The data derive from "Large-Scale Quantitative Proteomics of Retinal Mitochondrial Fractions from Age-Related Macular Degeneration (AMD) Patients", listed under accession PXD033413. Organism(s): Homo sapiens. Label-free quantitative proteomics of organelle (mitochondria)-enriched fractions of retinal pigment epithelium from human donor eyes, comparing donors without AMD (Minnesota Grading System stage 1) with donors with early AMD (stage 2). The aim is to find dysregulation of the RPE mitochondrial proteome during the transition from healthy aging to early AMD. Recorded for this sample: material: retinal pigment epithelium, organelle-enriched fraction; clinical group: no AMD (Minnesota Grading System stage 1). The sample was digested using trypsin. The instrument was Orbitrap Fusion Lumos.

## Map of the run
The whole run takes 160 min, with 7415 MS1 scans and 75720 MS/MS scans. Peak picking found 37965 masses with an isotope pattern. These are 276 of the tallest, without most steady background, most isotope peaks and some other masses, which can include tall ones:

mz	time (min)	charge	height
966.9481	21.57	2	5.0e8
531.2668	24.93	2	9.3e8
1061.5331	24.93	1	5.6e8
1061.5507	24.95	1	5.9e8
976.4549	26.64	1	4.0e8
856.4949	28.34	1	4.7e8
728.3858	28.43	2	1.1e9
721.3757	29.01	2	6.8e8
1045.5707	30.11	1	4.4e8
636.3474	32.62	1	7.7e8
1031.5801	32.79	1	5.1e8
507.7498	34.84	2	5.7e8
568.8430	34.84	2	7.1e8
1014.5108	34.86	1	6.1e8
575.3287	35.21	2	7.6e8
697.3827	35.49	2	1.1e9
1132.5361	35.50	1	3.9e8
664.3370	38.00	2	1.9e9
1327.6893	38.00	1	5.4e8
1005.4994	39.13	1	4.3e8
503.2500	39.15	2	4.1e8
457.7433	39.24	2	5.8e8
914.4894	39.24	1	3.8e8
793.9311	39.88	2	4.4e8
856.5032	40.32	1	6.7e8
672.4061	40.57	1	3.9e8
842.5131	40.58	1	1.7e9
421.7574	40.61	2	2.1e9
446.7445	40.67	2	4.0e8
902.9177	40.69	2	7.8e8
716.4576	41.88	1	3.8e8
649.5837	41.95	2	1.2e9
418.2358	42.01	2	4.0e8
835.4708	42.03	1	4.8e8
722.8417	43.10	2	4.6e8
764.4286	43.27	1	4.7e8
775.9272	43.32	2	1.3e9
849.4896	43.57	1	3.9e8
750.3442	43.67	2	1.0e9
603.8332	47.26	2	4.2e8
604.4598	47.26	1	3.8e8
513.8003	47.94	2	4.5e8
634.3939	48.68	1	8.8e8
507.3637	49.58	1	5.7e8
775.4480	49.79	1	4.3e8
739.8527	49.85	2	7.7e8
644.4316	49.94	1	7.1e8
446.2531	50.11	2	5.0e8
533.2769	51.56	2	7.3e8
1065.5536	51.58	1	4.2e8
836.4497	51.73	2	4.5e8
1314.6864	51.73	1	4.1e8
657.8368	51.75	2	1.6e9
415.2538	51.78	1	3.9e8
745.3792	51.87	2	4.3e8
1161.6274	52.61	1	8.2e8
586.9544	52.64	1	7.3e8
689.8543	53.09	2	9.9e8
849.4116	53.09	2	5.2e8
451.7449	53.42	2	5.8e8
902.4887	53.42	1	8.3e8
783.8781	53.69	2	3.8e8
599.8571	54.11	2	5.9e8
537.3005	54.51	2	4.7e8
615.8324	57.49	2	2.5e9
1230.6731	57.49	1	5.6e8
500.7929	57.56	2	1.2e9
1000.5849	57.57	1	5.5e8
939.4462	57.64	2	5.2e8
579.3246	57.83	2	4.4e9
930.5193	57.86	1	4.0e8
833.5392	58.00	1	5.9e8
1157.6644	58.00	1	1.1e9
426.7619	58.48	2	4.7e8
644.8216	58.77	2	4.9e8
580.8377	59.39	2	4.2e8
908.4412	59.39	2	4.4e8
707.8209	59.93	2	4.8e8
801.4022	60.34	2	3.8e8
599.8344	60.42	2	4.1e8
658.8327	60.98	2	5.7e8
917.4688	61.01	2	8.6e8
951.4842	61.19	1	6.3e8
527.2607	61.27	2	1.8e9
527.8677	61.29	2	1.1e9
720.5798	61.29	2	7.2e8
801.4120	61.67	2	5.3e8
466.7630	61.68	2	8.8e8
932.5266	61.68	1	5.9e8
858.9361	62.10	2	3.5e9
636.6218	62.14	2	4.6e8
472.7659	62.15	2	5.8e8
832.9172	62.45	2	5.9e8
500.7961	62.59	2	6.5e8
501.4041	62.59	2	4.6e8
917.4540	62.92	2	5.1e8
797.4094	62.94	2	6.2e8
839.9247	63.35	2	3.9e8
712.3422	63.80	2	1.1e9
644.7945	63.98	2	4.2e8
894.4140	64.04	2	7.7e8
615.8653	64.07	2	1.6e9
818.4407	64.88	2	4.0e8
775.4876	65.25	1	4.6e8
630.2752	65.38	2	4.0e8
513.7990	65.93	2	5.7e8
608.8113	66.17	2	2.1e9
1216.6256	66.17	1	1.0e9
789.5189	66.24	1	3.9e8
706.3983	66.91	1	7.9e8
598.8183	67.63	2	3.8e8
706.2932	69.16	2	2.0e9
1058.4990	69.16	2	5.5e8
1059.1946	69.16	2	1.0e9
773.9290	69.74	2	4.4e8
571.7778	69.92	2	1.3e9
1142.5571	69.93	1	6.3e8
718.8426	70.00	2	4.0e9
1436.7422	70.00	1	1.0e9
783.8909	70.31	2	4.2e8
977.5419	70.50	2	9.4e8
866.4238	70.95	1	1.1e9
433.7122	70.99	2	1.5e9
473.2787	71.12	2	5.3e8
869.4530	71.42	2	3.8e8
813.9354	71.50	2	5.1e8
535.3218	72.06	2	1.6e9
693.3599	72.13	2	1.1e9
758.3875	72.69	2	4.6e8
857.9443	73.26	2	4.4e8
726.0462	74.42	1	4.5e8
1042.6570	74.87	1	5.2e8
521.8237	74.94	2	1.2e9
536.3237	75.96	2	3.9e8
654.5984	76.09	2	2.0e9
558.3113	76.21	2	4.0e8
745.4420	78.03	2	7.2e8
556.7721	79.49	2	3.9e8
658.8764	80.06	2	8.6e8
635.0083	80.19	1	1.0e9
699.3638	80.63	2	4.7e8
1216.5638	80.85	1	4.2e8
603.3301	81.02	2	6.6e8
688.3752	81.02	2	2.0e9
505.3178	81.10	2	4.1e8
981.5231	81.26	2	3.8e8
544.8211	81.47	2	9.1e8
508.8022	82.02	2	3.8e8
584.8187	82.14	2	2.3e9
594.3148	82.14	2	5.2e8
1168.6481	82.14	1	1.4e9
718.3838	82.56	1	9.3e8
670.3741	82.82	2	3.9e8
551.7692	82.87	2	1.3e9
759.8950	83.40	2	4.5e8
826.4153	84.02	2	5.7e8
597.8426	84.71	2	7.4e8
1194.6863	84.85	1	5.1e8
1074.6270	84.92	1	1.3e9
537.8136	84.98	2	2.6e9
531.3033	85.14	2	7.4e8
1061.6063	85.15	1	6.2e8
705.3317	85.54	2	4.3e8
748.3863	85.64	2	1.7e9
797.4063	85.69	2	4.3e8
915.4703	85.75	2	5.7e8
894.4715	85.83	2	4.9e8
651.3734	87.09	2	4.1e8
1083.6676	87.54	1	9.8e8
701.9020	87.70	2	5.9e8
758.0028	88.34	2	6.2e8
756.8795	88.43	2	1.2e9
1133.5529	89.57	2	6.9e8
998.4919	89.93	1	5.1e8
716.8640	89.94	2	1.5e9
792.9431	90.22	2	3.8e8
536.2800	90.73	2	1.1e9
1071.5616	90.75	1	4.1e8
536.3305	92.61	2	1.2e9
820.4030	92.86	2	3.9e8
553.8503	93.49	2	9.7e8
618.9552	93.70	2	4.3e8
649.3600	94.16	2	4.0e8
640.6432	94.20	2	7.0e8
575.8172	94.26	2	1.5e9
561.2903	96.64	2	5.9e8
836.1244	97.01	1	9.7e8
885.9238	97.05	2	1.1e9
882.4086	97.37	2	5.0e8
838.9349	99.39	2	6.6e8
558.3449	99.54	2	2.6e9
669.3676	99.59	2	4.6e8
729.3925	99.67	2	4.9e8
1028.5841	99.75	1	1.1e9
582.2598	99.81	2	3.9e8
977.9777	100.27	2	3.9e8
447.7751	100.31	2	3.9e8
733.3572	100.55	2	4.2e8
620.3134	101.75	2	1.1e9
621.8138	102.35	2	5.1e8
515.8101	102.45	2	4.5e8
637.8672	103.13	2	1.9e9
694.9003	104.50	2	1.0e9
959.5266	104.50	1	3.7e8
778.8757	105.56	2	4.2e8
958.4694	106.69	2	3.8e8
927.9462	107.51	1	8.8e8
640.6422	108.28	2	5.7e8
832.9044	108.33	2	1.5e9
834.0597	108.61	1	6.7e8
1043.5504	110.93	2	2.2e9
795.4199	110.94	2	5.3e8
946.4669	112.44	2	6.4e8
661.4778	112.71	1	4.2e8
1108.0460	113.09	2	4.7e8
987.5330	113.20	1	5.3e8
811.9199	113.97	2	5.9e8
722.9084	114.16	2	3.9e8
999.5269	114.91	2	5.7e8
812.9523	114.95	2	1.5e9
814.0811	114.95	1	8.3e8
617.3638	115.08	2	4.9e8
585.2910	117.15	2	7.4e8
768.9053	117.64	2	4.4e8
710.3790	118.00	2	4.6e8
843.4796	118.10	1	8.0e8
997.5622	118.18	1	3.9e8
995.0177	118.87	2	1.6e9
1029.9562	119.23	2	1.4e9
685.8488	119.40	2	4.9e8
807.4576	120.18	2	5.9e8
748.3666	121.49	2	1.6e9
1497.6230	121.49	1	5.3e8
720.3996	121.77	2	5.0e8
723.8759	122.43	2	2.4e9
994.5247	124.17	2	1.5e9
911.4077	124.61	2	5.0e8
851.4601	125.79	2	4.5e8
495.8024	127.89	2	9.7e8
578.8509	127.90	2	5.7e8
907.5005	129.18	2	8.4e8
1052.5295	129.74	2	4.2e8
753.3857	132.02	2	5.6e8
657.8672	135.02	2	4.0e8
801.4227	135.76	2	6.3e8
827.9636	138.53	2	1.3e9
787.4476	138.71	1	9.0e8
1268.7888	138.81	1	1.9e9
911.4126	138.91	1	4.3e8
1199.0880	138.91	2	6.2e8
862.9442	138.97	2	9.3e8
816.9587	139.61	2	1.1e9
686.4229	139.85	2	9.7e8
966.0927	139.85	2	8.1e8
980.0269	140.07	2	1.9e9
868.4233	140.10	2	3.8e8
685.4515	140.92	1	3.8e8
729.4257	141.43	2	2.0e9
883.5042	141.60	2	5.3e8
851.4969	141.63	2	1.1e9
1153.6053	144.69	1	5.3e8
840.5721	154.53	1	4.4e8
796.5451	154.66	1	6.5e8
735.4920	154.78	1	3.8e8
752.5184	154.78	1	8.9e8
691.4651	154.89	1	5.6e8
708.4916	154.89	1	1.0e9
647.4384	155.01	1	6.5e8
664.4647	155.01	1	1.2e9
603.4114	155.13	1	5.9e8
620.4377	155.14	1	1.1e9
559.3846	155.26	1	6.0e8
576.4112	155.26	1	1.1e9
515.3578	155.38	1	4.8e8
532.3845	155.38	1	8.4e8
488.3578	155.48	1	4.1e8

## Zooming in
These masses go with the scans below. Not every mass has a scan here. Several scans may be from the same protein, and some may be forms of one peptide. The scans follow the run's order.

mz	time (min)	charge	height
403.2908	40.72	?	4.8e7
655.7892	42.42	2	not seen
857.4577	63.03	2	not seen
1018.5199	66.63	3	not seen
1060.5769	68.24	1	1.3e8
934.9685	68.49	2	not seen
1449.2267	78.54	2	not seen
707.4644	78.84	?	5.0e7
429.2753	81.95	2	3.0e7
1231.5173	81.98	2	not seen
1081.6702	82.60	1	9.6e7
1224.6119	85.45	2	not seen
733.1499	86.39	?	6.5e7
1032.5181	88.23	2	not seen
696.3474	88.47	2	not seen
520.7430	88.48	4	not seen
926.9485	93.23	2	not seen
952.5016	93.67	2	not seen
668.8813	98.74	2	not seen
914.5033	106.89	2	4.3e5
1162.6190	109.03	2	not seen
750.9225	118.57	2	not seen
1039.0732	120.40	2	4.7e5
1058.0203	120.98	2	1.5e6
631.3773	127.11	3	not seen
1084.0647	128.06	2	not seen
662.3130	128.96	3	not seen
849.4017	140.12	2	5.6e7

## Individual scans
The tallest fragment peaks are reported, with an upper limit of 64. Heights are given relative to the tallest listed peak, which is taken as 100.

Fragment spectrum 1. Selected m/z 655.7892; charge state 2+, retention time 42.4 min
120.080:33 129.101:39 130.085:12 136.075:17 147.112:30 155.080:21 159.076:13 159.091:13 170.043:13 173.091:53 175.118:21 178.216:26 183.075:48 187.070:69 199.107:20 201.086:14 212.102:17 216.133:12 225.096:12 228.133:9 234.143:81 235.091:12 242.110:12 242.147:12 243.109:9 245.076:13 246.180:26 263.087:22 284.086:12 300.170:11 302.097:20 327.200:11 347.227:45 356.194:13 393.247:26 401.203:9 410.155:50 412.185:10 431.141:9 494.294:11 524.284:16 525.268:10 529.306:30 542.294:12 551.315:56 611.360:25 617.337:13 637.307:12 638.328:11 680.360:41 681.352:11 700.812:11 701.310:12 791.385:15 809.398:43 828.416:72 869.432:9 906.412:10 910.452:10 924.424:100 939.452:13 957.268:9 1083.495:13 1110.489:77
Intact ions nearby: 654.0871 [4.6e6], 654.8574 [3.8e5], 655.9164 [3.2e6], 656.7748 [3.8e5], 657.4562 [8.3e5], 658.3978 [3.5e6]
Putative peptide: EAGEDEEGFLSK
Confidence: 0.99
From: DnaJ homolog subfamily A member 3, mitochondrial (DNAJA3, Q96EY1)
Peak identities:
imm. F 120.080
y1-H2O 129.101
y1-NH3 130.085
y1 147.112
int(GE-CO) 159.076
a2 173.091
b2-H2O 183.075
int(GE) 187.070
b2 201.086
y2-H2O 216.133
y2 234.143
int(ED) 245.076
int(GED-H2O) 284.086
int(GED) 302.097
y3 347.227
int(GEDE) 431.141
y4 494.294
y5 551.315
y6 680.360
y7-H2O 791.385
y7 809.398
y8-H2O 906.412
y8 924.424
y10 1110.489

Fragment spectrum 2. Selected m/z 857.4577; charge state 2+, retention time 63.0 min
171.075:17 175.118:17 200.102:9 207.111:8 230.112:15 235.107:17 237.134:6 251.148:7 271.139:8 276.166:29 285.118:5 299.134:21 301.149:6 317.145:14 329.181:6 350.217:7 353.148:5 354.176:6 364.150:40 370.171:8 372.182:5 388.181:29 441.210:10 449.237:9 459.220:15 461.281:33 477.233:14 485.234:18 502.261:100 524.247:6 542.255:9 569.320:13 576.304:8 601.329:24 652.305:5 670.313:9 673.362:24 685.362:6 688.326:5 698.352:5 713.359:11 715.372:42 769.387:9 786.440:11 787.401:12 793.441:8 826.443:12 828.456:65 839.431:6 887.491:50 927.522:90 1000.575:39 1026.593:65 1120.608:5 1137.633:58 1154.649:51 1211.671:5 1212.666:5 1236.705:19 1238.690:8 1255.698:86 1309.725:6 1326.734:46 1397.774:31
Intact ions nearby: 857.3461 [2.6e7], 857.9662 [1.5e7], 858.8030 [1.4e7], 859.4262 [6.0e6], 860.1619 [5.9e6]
Putative peptide: STQAATQVVLNVPETR
Confidence: 0.99
From: Mitochondrial-processing peptidase subunit beta (PMPCB, O75439)
Peak identities:
b2-H2O 171.075
y1 175.118
int(QA) 200.102
int(TQ) 230.112
int(QAA) 271.139
y2 276.166
b3-H2O 299.134
int(TQA) 301.149
b3 317.145
int(TQV) 329.181
b4-H2O 370.171
b4 388.181
b5-H2O 441.210
b5 459.220
y4-NH3 485.234
y4 502.261
b6-H2O 542.255
y10-NH3(2+) 569.320
y5 601.329
b7-H2O 670.313
b7 688.326
y6-NH3 698.352
y6 715.372
b8-H2O 769.387
y7 828.456
y8 927.522
y9 1026.593
y10-NH3 1137.633
y10 1154.649
b12 1212.666
y11 1255.698
y12 1326.734
y13 1397.774
Likely interfering peptide: YAEIVHLTLPDGTKR, charge 2, m/z 856.97; its peaks: b2 235.107, b3 364.150, y4 461.281, b4 477.233, b5 576.304, y6 673.362, b6 713.359, y7 786.440, b7 826.443, y8 887.491, y9 1000.575, y11 1236.705

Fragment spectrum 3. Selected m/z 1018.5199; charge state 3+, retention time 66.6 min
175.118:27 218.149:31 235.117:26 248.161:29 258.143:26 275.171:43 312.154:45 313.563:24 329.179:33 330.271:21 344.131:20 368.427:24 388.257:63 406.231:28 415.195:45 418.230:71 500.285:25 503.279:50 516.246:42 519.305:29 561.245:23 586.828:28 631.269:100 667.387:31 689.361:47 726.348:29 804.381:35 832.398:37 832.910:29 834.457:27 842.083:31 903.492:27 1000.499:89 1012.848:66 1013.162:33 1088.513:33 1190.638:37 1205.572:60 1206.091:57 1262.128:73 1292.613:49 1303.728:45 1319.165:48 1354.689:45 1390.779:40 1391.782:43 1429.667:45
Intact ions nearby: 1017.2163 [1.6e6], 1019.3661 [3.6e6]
Putative peptide: RGLPVGSPPESIISPHHTSEDSELIAEAK
Confidence: 0.90
From: Utrophin (UTRN, P46939)
Peak identities:
y2 218.149
y3-H2O 329.179
y4 418.230
b12-H2O(2+) 586.828
b7 667.387
y15(2+) 832.398
precursor-NH3(3+) 1012.848
y20-NH3(2+) 1088.513
b12 1190.638
b23(2+) 1205.572
b24(2+) 1262.128
y12 1292.613
b13 1303.728
b14 1390.779
b14+i 1391.782
y13 1429.667

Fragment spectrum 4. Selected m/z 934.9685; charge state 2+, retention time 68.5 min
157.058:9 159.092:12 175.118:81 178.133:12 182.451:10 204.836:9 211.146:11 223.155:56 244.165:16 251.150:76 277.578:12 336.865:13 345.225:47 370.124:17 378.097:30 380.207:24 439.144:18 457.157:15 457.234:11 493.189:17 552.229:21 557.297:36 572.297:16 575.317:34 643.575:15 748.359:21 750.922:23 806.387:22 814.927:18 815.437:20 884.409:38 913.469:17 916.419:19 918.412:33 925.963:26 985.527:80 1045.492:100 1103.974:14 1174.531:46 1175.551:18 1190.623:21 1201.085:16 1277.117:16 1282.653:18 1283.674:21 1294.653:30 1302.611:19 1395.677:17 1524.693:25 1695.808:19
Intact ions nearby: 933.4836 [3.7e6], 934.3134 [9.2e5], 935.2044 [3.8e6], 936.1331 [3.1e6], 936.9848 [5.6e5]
Putative peptide: [Gln->pyro-Glu]-QEESLSARPALETEGLR
Confidence: 0.99
From: Selenoprotein S (SELENOS, Q9BQE4)
Peak identities:
y1 175.118
y3 345.225
b3 370.124
b4-H2O 439.144
b4 457.157
y4-NH3 457.234
b5-H2O 552.229
y5-H2O 557.297
y5 575.317
y15(2+) 814.927
b8 884.409
precursor-H2O(2+) 925.963
y9 985.527
y12-NH3 1282.653
b12 1294.653
b13 1395.677
b14 1524.693

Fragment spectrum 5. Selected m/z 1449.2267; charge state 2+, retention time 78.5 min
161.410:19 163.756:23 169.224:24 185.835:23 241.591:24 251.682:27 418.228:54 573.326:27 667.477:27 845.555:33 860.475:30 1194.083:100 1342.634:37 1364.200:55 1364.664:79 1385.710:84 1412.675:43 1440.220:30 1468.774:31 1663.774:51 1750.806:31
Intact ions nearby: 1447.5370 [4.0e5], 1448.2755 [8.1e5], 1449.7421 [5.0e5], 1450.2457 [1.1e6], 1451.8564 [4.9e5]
Putative peptide: GLPVGSPPESIISPHHTSEDSELIAEAK
Confidence: 0.90
From: Utrophin (UTRN, P46939)
Peak identities:
y4 418.228
y8 860.475
y22(2+) 1194.083
y26(2+) 1364.200
y13-NH3 1412.675
precursor-H2O(2+) 1440.220
b15 1468.774
y15 1663.774
y16 1750.806

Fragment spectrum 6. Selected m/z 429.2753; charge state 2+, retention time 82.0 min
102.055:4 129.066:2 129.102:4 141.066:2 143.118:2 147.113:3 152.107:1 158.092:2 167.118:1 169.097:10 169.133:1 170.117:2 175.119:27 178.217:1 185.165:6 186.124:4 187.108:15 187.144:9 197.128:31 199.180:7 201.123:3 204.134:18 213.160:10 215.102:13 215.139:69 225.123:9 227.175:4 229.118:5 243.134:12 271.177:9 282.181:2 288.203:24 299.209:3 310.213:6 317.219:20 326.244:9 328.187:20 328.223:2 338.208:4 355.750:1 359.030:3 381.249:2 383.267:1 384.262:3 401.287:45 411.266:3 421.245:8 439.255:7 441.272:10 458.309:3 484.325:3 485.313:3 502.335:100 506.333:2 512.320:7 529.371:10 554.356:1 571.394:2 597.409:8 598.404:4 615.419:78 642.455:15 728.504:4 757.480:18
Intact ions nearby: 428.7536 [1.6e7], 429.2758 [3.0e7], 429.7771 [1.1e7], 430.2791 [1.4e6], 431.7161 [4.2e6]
Putative peptide: ELLTLIR
Confidence: 0.98
From: Peroxisomal acyl-coenzyme A oxidase 1 (ACOX1, Q15067) (or a close relative)
Peak identities:
a1 102.055
y1-NH3 158.092
y1 175.119
int(LL-CO) 199.180
a2 215.139
b2-H2O 225.123
int(LL) 227.175
b2 243.134
y2-NH3 271.177
y2 288.203
y5-H2O(2+) 299.209
a3 328.223
b3-H2O 338.208
y6-H2O(2+) 355.750
y3-NH3 384.262
y3 401.287
b4-H2O 439.255
y4-H2O 484.325
y4-NH3 485.313
y4 502.335
y5-H2O 597.409
y5 615.419
y6 728.504

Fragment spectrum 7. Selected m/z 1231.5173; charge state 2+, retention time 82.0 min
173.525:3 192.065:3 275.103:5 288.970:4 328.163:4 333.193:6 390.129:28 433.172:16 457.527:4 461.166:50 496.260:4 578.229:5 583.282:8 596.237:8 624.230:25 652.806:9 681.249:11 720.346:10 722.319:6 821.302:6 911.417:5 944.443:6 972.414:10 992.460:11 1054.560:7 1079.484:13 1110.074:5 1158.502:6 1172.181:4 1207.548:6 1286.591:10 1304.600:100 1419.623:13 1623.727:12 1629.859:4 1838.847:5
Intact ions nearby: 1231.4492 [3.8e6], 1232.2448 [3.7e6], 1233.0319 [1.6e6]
Putative peptide: [Gln->pyro-Glu]-QYDAYGSAGFDPGASGSQHSYWK
Confidence: 0.99
From: DnaJ homolog subfamily A member 3, mitochondrial (DNAJA3, Q96EY1)
Peak identities:
b2 275.103
y2 333.193
b3 390.129
a4 433.172
b4 461.166
y3 496.260
y4 583.282
a5 596.237
b5 624.230
y12(2+) 652.806
b6 681.249
y5 720.346
b8-H2O 821.302
y8 992.460
y9 1079.484
y11 1207.548
y12-H2O 1286.591
y12 1304.600
y13 1419.623
y15 1623.727

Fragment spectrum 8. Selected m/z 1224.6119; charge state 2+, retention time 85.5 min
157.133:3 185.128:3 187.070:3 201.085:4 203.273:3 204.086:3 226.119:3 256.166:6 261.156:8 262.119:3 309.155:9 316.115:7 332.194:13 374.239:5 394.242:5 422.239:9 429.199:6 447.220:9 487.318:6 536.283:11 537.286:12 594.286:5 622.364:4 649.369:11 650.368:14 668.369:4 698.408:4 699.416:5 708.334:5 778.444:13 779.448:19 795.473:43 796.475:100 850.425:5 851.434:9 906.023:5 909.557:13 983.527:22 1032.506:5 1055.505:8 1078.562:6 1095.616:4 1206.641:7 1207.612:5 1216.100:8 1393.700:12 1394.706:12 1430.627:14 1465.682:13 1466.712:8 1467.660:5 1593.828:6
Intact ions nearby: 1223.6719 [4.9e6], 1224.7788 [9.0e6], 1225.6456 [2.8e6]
Putative peptide: LAAEAGNVTRPPTDLSFNFDANK
Confidence: 0.99
From: Dystrobrevin beta (DTNB, O60941)
Peak identities:
a2 157.133
b2 185.128
b3 256.166
y2 261.156
y3 332.194
y4 447.220
y5 594.286
y6 708.334
b10 983.527
y19(2+) 1032.506
y9 1055.505
precursor-NH3(2+) 1216.100
b14 1393.700
b14+i 1394.706
y13 1465.682
b16 1593.828

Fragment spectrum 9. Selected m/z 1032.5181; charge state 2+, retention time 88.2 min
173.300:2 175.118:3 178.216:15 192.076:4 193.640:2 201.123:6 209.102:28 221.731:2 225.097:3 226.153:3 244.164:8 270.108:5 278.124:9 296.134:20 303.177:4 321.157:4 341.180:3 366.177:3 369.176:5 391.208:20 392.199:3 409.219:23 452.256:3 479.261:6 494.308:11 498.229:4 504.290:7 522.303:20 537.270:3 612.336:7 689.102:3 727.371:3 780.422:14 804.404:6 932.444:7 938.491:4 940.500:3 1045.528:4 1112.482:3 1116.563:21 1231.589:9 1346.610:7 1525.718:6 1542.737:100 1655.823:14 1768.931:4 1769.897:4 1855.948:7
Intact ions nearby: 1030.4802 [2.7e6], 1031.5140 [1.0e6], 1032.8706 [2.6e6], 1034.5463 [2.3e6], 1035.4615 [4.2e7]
Putative peptide: AHSLLPVDDAINGLSEEQR
Confidence: 0.99
From: Isovaleryl-CoA dehydrogenase, mitochondrial (IVD, P26440)
Peak identities:
y1 175.118
int(SL) 201.123
b2 209.102
int(HS) 225.097
b3-H2O 278.124
b3 296.134
y2 303.177
b4-H2O 391.208
b4 409.219
a5 494.308
b5-H2O 504.290
b5 522.303
y8 932.444
y9 1045.528
y10 1116.563
y11 1231.589
y12 1346.610
y14-NH3 1525.718
y14 1542.737
y15 1655.823
y16 1768.931
y17 1855.948

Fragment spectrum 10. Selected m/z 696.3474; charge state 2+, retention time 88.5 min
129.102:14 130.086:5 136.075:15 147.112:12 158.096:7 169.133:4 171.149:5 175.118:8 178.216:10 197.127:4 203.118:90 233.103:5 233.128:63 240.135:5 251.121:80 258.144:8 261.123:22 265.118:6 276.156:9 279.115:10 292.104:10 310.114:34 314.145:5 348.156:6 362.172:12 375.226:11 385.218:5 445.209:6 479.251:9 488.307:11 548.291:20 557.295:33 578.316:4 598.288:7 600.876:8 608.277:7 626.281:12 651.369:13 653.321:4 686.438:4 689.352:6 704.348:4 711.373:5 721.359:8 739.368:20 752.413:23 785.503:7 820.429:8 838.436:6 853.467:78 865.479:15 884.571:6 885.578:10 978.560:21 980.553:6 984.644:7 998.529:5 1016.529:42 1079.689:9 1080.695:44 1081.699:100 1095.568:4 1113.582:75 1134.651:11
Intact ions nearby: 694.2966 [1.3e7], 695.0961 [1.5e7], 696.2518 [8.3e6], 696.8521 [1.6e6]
Putative peptide: FMPYTTYLVEK
Confidence: 0.99
From: GPI ethanolamine phosphate transferase 2, catalytic subunit (PIGG, Q5H8A4)
Peak identities:
y1-H2O 129.102
y1-NH3 130.086
imm. Y 136.075
y1 147.112
int(PY-CO) 233.128
a2 251.121
y2-H2O 258.144
int(PY) 261.123
int(YT) 265.118
y2 276.156
b2 279.115
int(PYT) 362.172
y3 375.226
int(TTYL) 479.251
y4 488.307
y9-H2O(2+) 548.291
y9(2+) 557.295
int(PYTTY) 626.281
y5 651.369
int(PYTTYL) 739.368
y6 752.413
y7 853.467
y8-H2O 998.529
y8 1016.529
y9-H2O 1095.568
y9 1113.582

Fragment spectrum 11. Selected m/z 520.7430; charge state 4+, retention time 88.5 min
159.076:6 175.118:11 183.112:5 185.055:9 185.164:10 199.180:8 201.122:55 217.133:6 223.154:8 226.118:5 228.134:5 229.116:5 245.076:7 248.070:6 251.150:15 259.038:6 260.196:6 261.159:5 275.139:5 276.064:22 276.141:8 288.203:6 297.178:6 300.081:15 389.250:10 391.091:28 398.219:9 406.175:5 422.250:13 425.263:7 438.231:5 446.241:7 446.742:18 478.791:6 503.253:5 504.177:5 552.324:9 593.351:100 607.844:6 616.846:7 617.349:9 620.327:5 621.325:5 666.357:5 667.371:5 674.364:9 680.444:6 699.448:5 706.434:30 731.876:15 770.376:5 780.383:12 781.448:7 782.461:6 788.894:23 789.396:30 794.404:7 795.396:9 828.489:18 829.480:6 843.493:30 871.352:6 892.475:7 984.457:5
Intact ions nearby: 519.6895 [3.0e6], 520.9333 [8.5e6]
Putative peptide: DC[Carbamidomethyl]DINDDEFLHLPAHLR
Confidence: 0.99
From: Mitochondrial import inner membrane translocase subunit Tim29 (TIMM29, Q9BSF4)
Peak identities:
y1 175.118
int(DI-CO) 201.122
int(LH-CO) 223.154
int(IN) 228.134
int(DI) 229.116
int(DE) 245.076
a2 248.070
int(LH) 251.150
int(FL) 261.159
b2 276.064
y2 288.203
y5(2+) 297.178
b3 391.091
int(FLH) 398.219
y7(2+) 422.250
y3 425.263
y8(2+) 478.791
b4 504.177
y9(2+) 552.324
y5 593.351
y10-H2O(2+) 607.844
y10(2+) 616.846
y10(2+)+i 617.349
y11(2+) 674.364
y6 706.434
y12(2+) 731.876
y13-NH3(2+) 780.383
y13(2+) 788.894
y13(2+)+i 789.396
y7 843.493

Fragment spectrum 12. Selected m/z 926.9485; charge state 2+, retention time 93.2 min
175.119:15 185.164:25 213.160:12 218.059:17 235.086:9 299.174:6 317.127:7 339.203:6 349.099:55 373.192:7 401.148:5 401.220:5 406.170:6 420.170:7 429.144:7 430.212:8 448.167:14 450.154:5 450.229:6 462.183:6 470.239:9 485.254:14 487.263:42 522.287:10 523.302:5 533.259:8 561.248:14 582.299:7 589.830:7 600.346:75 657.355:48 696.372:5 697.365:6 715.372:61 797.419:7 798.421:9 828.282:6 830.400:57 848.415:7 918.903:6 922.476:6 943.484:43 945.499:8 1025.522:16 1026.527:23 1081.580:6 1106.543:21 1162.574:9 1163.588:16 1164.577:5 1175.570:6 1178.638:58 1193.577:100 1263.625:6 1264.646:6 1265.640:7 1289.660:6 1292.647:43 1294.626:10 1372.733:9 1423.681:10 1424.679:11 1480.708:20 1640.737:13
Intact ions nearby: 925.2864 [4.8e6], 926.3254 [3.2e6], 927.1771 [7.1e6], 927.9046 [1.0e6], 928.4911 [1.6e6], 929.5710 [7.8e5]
Putative peptide: LVC[Carbamidomethyl]GMVSYLN[Deamidated]DLPSQR
Confidence: 0.99
From: Peroxisomal acyl-coenzyme A oxidase 1 (ACOX1, Q15067)
Peak identities:
y1 175.119
a2 185.164
b2 213.160
int(C[Carbamidomethyl]G) 218.059
int(VC[Carbamidomethyl]G) 317.127
int(C[Carbamidomethyl]GM) 349.099
b3 373.192
b4 430.212
int(VC[Carbamidomethyl]GM) 448.167
y4-NH3 470.239
y4 487.263
a5 533.259
b5 561.248
y5 600.346
y6-H2O 697.365
y6 715.372
y7 830.400
y8 943.484
y9 1106.543
y10-H2O 1175.570
y10 1193.577
y11 1292.647
y12 1423.681
y12+i 1424.679
y13 1480.708
y14 1640.737

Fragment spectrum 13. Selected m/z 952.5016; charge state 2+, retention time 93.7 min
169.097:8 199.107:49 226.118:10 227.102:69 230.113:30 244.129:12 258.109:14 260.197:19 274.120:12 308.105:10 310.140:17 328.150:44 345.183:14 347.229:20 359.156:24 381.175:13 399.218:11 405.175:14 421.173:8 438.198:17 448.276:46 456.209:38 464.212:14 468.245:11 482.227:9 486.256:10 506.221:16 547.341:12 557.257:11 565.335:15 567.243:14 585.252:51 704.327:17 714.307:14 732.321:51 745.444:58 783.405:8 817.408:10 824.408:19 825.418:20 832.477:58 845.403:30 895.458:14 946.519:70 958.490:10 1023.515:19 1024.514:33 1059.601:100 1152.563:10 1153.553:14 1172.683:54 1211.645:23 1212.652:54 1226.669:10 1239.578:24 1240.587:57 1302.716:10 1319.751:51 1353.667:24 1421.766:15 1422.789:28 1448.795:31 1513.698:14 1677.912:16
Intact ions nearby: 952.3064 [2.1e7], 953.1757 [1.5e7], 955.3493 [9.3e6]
Putative peptide: PETQEFILNSPTVTSIK
Confidence: 0.99
From: Peroxisomal acyl-coenzyme A oxidase 1 (ACOX1, Q15067)
Peak identities:
a2 199.107
b2 227.102
int(TQ) 230.113
int(QE) 258.109
y2 260.197
b3-H2O 310.140
b3 328.150
y3 347.229
int(ETQ) 359.156
int(QEF) 405.175
b4-H2O 438.198
y4 448.276
b4 456.209
int(PTVTS) 486.256
int(TQEF) 506.221
y5 547.341
a5 557.257
b5-H2O 567.243
b5 585.252
a6 704.327
b6-H2O 714.307
b6 732.321
y7 745.444
a7 817.408
y8 832.477
b7 845.403
y16-NH3(2+) 895.458
y9 946.519
b8 958.490
y10 1059.601
y11 1172.683
b11-NH3 1239.578
y12-NH3 1302.716
y12 1319.751
y13 1448.795
y15 1677.912

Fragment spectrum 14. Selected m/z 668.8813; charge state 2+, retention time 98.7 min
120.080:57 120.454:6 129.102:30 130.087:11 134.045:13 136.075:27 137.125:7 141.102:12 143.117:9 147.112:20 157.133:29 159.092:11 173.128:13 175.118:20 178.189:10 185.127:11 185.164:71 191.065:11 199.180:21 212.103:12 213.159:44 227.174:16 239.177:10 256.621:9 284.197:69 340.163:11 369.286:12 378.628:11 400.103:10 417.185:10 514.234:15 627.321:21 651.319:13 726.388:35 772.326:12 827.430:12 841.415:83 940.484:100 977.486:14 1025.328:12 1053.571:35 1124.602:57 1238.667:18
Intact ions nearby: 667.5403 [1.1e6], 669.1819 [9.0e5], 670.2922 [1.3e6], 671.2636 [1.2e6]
Putative peptide: LVAIVDVID[Dehydrated]QNR
Confidence: 0.85
Not ruled out: other (confidence 0.15)
From: Large ribosomal subunit protein eL14 (RPL14, P50914)
Peak identities:
int(AI-CO) 157.133
y1 175.118
int(AI) 185.127
a2 185.164
b2 213.159
b3 284.197
y4 514.234
y5 627.321
y6 726.388
y7 841.415
y8 940.484
y9 1053.571
y10 1124.602

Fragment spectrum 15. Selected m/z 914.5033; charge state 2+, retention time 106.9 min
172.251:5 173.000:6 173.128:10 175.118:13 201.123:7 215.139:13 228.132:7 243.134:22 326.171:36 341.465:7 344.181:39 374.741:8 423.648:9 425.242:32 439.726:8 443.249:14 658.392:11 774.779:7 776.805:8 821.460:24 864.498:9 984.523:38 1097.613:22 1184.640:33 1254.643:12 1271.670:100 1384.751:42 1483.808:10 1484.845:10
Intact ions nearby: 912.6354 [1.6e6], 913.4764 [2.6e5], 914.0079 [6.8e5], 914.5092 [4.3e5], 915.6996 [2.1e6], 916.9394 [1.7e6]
Putative peptide: LETVISSIYYQLNKR as its M+1 isotope
Confidence: 0.99
From: Dystrobrevin beta (DTNB, O60941)
Peak identities:
int(TV-CO) 173.128
y1 175.118
int(TV) 201.123
a2 215.139
int(LN) 228.132
b2 243.134
b3-H2O 326.171
b3 344.181
b4-H2O 425.242
b4 443.249
y5 658.392
y6 821.460
y7 984.523
y8 1097.613
y9 1184.640
y10-NH3 1254.643
y10 1271.670
y11 1384.751

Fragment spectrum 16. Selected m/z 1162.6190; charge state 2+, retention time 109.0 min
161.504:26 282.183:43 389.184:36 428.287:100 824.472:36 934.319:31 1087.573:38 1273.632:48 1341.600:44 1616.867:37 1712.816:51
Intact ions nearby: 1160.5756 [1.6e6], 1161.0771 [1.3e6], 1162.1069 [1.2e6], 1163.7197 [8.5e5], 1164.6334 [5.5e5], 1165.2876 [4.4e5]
Putative peptide: RSSVSTIQVEWPEPDLAPAIK as its M+1 isotope
Confidence: 0.55
Not ruled out: other (confidence 0.45)
From: Claudin-23 (CLDN23, Q96B33), if the peptide is right
Peak identities:
int(LAP) 282.183
y4 428.287
y8 824.472
b10 1087.573
b11 1273.632

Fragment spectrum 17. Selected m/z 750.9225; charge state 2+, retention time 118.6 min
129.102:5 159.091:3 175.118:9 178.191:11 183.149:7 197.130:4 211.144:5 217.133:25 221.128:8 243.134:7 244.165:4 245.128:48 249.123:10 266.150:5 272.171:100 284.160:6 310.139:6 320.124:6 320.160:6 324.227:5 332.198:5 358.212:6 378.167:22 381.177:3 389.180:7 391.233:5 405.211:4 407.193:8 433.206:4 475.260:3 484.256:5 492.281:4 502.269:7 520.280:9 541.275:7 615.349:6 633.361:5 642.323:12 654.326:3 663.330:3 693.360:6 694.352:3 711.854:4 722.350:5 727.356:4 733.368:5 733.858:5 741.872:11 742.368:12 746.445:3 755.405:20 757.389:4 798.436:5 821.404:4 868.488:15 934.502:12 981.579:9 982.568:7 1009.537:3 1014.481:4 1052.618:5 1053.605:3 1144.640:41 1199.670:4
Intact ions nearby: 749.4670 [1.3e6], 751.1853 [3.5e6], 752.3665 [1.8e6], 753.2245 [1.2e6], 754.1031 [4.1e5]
Putative peptide: LSTFALIITPGDPR
Confidence: 0.98
From: Exostosin-like 3 (EXTL3, O43909)
Peak identities:
y1 175.118
y2 272.171
b3-H2O 284.160
int(TFA) 320.160
int(FAL) 332.198
int(STFA) 407.193
a5 492.281
b5-H2O 502.269
b5 520.280
y5 541.275
b6-H2O 615.349
b6 633.361
y6 642.323
b7 746.445
y7 755.405
y8 868.488
y9 981.579
y10 1052.618
y11 1199.670

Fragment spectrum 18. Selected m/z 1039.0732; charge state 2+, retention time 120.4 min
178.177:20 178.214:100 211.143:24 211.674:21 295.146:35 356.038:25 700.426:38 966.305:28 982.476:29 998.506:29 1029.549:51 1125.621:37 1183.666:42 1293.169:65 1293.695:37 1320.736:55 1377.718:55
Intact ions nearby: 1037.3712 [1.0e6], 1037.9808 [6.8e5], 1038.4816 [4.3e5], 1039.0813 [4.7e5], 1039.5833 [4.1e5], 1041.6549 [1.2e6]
Putative peptide: LSWASLVHGGGALQPIETLK
Confidence: 0.60
Not ruled out: other (confidence 0.40)
From: Protein hinderin (KIAA1328, Q86T90), if the peptide is right
Peak identities:
y6 700.426
y12 1183.666
y13 1320.736
b14 1377.718

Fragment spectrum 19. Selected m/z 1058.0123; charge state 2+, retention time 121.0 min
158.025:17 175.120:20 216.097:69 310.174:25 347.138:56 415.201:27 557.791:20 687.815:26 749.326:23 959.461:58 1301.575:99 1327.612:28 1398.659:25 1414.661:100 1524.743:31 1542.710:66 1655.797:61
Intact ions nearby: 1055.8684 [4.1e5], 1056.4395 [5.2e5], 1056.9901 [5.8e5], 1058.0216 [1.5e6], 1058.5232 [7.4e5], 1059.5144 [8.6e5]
Putative peptide: TNMLLQLD[Dehydrated]GSTPIC[Carbamidomethyl]EDIGR
Confidence: 0.55
Not ruled out: TNMLLQLDGST[Dehydrated]PIC[Carbamidomethyl]EDIGR (confidence 0.20); TNMLLQLDGS[Dehydrated]TPIC[Carbamidomethyl]EDIGR (confidence 0.15)
The site of the modification is ambiguous.
From: Mitochondrial-processing peptidase subunit beta (PMPCB, O75439)
Peak identities, taking the likeliest candidate:
y1 175.120
b2 216.097
b3 347.138
y6 749.326
y8 959.461
y12 1301.575
y13 1414.661
y14 1542.710
b15 1655.797

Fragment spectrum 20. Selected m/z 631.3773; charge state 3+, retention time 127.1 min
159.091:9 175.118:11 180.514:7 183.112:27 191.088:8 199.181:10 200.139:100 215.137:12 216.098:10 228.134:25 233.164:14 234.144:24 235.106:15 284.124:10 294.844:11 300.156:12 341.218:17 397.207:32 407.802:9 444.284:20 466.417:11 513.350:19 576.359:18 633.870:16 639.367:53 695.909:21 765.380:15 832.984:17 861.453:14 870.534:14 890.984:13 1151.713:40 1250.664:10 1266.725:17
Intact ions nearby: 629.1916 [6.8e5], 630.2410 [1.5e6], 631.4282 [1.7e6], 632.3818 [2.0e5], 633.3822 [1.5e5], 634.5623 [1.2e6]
Putative peptide: NILTAIDPAIANLKPSLK
Confidence: 0.90
From: Protein eva-1 homolog C (EVA1C, P58658)
Peak identities:
a2 200.139
int(LT) 215.137
b2 228.134
int(DPA) 284.124
int(AID) 300.156
b3 341.218
int(AIDP) 397.207
y4 444.284
y11(2+) 576.359
y12(2+) 633.870
y8 870.534
y11 1151.713
y12 1266.725

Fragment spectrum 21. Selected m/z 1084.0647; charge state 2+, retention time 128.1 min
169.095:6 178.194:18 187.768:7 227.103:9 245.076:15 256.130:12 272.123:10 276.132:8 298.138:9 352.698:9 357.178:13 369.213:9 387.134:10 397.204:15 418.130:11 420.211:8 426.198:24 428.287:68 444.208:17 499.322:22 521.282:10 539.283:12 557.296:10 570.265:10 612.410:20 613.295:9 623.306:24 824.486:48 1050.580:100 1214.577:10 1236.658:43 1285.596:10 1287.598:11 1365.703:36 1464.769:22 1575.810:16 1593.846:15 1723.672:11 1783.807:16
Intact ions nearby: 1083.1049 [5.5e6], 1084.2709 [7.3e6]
Putative peptide: SSVSTIQVEWPEPDLAPAIK
Confidence: 0.90
From: Claudin-23 (CLDN23, Q96B33)
Peak identities:
int(AP) 169.095
int(PE) 227.103
b3-H2O 256.130
int(QVE) 357.178
int(PDLA) 397.204
y4 428.287
b5-H2O 444.208
y5 499.322
b6-H2O 557.296
y6 612.410
int(PEPDLA) 623.306
y8 824.486
y10 1050.580
y11 1236.658
y12 1365.703
y13 1464.769
y14-NH3 1575.810

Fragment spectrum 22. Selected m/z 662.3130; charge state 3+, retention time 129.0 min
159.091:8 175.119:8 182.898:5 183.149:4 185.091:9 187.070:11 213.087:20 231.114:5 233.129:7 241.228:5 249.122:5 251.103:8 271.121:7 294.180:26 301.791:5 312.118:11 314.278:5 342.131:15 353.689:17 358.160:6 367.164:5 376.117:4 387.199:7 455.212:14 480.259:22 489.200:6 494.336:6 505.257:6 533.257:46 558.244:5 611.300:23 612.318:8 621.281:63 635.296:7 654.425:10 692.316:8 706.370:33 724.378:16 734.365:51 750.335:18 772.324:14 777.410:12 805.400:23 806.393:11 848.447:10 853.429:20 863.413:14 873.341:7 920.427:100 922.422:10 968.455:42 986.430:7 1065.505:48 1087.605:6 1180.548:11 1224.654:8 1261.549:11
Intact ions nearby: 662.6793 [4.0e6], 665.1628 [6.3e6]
Putative peptide: MREFGIADPDEIMWFK
Confidence: 0.99
From: Peroxisomal acyl-coenzyme A oxidase 1 (ACOX1, Q15067)
Peak identities:
imm. W 159.091
int(DP-CO) 185.091
int(AD) 187.070
int(DP) 213.087
b2-NH3 271.121
y2 294.180
int(PDE) 342.131
int(DEI) 358.160
int(PDEI) 455.212
y3 480.259
int(DEIM) 489.200
y8(2+) 533.257
b10-NH3(2+) 558.244
y4 611.300
b5 621.281
a6 706.370
y5 724.378
b6 734.365
a7 777.410
b7 805.400
y6 853.429
b8 920.427
y7 968.455
y8 1065.505
b11 1261.549

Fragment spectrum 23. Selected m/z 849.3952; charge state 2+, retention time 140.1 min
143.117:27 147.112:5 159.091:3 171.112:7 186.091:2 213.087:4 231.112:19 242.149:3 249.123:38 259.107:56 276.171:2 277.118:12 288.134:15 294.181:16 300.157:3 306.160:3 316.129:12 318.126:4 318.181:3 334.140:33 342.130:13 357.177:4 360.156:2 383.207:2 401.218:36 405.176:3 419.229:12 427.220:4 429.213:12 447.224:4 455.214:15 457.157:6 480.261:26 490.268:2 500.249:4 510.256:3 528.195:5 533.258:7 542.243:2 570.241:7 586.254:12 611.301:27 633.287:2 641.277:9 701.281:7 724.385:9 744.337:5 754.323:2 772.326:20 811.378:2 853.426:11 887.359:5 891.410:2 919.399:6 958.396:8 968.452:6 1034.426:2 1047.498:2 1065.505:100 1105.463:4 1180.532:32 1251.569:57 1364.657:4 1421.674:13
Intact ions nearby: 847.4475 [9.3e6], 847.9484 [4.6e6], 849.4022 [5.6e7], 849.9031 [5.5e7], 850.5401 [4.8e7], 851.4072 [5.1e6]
Relative to scan 22, this peptide measures about 287.14 Da lighter. The peaks in common include that scan's y2, y3, y4, y5, y6, y7, y8 and y8(2+). Shifted by that mass: scan 22's b5 to 334.140 (b3 here), b6 to 447.224 (b4 here), b8 to 633.287 (b6 here).
Putative peptide: EFGIADPDEIMWFK
Confidence: 0.99
From: Peroxisomal acyl-coenzyme A oxidase 1 (ACOX1, Q15067)
Peak identities:
int(GI-CO) 143.117
y1 147.112
imm. W 159.091
int(GI) 171.112
int(DP) 213.087
int(GIA) 242.149
a2 249.123
b2-H2O 259.107
y2-H2O 276.171
b2 277.118
y2 294.181
int(IAD) 300.157
b3-H2O 316.129
int(MW) 318.126
int(FGI) 318.181
b3 334.140
int(PDE) 342.130
int(GIAD) 357.177
a4 419.229
b4-H2O 429.213
b4 447.224
int(PDEI) 455.214
int(DPDE) 457.157
y3 480.261
b5-H2O 500.249
y8(2+) 533.258
int(PDEIM) 586.254
y4 611.301
b6 633.287
y5 724.385
y6 853.426
y7 968.452
y8-H2O 1047.498
y8 1065.505
y9 1180.532
y10 1251.569
y11 1364.657
y12 1421.674

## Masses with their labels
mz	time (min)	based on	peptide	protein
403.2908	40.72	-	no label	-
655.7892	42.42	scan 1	EAGEDEEGFLSK	DNAJA3
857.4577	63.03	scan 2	STQAATQVVLNVPETR	PMPCB
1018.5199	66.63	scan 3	RGLPVGSPPESIISPHHTSEDSELIAEAK	UTRN
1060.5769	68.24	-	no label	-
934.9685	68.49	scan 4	[Gln->pyro-Glu]-QEESLSARPALETEGLR	SELENOS
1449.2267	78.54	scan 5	GLPVGSPPESIISPHHTSEDSELIAEAK	UTRN
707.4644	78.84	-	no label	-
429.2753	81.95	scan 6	ELLTLIR	ACOX1 (or a close relative)
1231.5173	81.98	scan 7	[Gln->pyro-Glu]-QYDAYGSAGFDPGASGSQHSYWK	DNAJA3
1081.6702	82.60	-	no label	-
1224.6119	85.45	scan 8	LAAEAGNVTRPPTDLSFNFDANK	DTNB
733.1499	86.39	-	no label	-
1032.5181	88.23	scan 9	AHSLLPVDDAINGLSEEQR	IVD
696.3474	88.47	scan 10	FMPYTTYLVEK	PIGG
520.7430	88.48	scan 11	DC[Carbamidomethyl]DINDDEFLHLPAHLR	TIMM29
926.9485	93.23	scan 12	LVC[Carbamidomethyl]GMVSYLN[Deamidated]DLPSQR	ACOX1
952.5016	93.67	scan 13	PETQEFILNSPTVTSIK	ACOX1
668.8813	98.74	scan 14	LVAIVDVID[Dehydrated]QNR	RPL14
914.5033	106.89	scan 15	LETVISSIYYQLNKR as its M+1 isotope	DTNB
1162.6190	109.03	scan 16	RSSVSTIQVEWPEPDLAPAIK as its M+1 isotope (uncertain)	CLDN23, if the peptide is right
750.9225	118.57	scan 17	LSTFALIITPGDPR	EXTL3
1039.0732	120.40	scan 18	LSWASLVHGGGALQPIETLK (uncertain)	KIAA1328, if the peptide is right
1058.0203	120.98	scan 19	TNMLLQLD[Dehydrated]GSTPIC[Carbamidomethyl]EDIGR (site uncertain)	PMPCB
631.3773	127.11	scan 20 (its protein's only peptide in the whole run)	NILTAIDPAIANLKPSLK	EVA1C (rests on one peptide)
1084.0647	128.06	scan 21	SSVSTIQVEWPEPDLAPAIK	CLDN23
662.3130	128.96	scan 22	MREFGIADPDEIMWFK	ACOX1
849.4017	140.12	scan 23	EFGIADPDEIMWFK	ACOX1

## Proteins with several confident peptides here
- Scans 1 and 7: 2 peptides of DnaJ homolog subfamily A member 3, mitochondrial (DNAJA3, Q96EY1). These scans cover residues 153-175 and 462-473 of its 480 residues.
- Scans 2 and 19: 2 peptides of Mitochondrial-processing peptidase subunit beta (PMPCB, O75439). These scans cover residues 44-59 and 406-424 of its 489 residues.
- Scans 3 and 5: 2 peptides of Utrophin (UTRN, P46939). These scans cover residues 3291-3319 of its 3433 residues.
- Scans 6, 12, 13, 22 and 23: 5 peptides of Peroxisomal acyl-coenzyme A oxidase 1 (ACOX1, Q15067). These scans cover residues 74-89, 158-174, 447-462 and 594-600 of its 660 residues. 1 of the peptides could also come from a close relative.
- Scans 8 and 15: 2 peptides of Dystrobrevin beta (DTNB, O60941). These scans cover residues 81-95 and 412-434 of its 627 residues.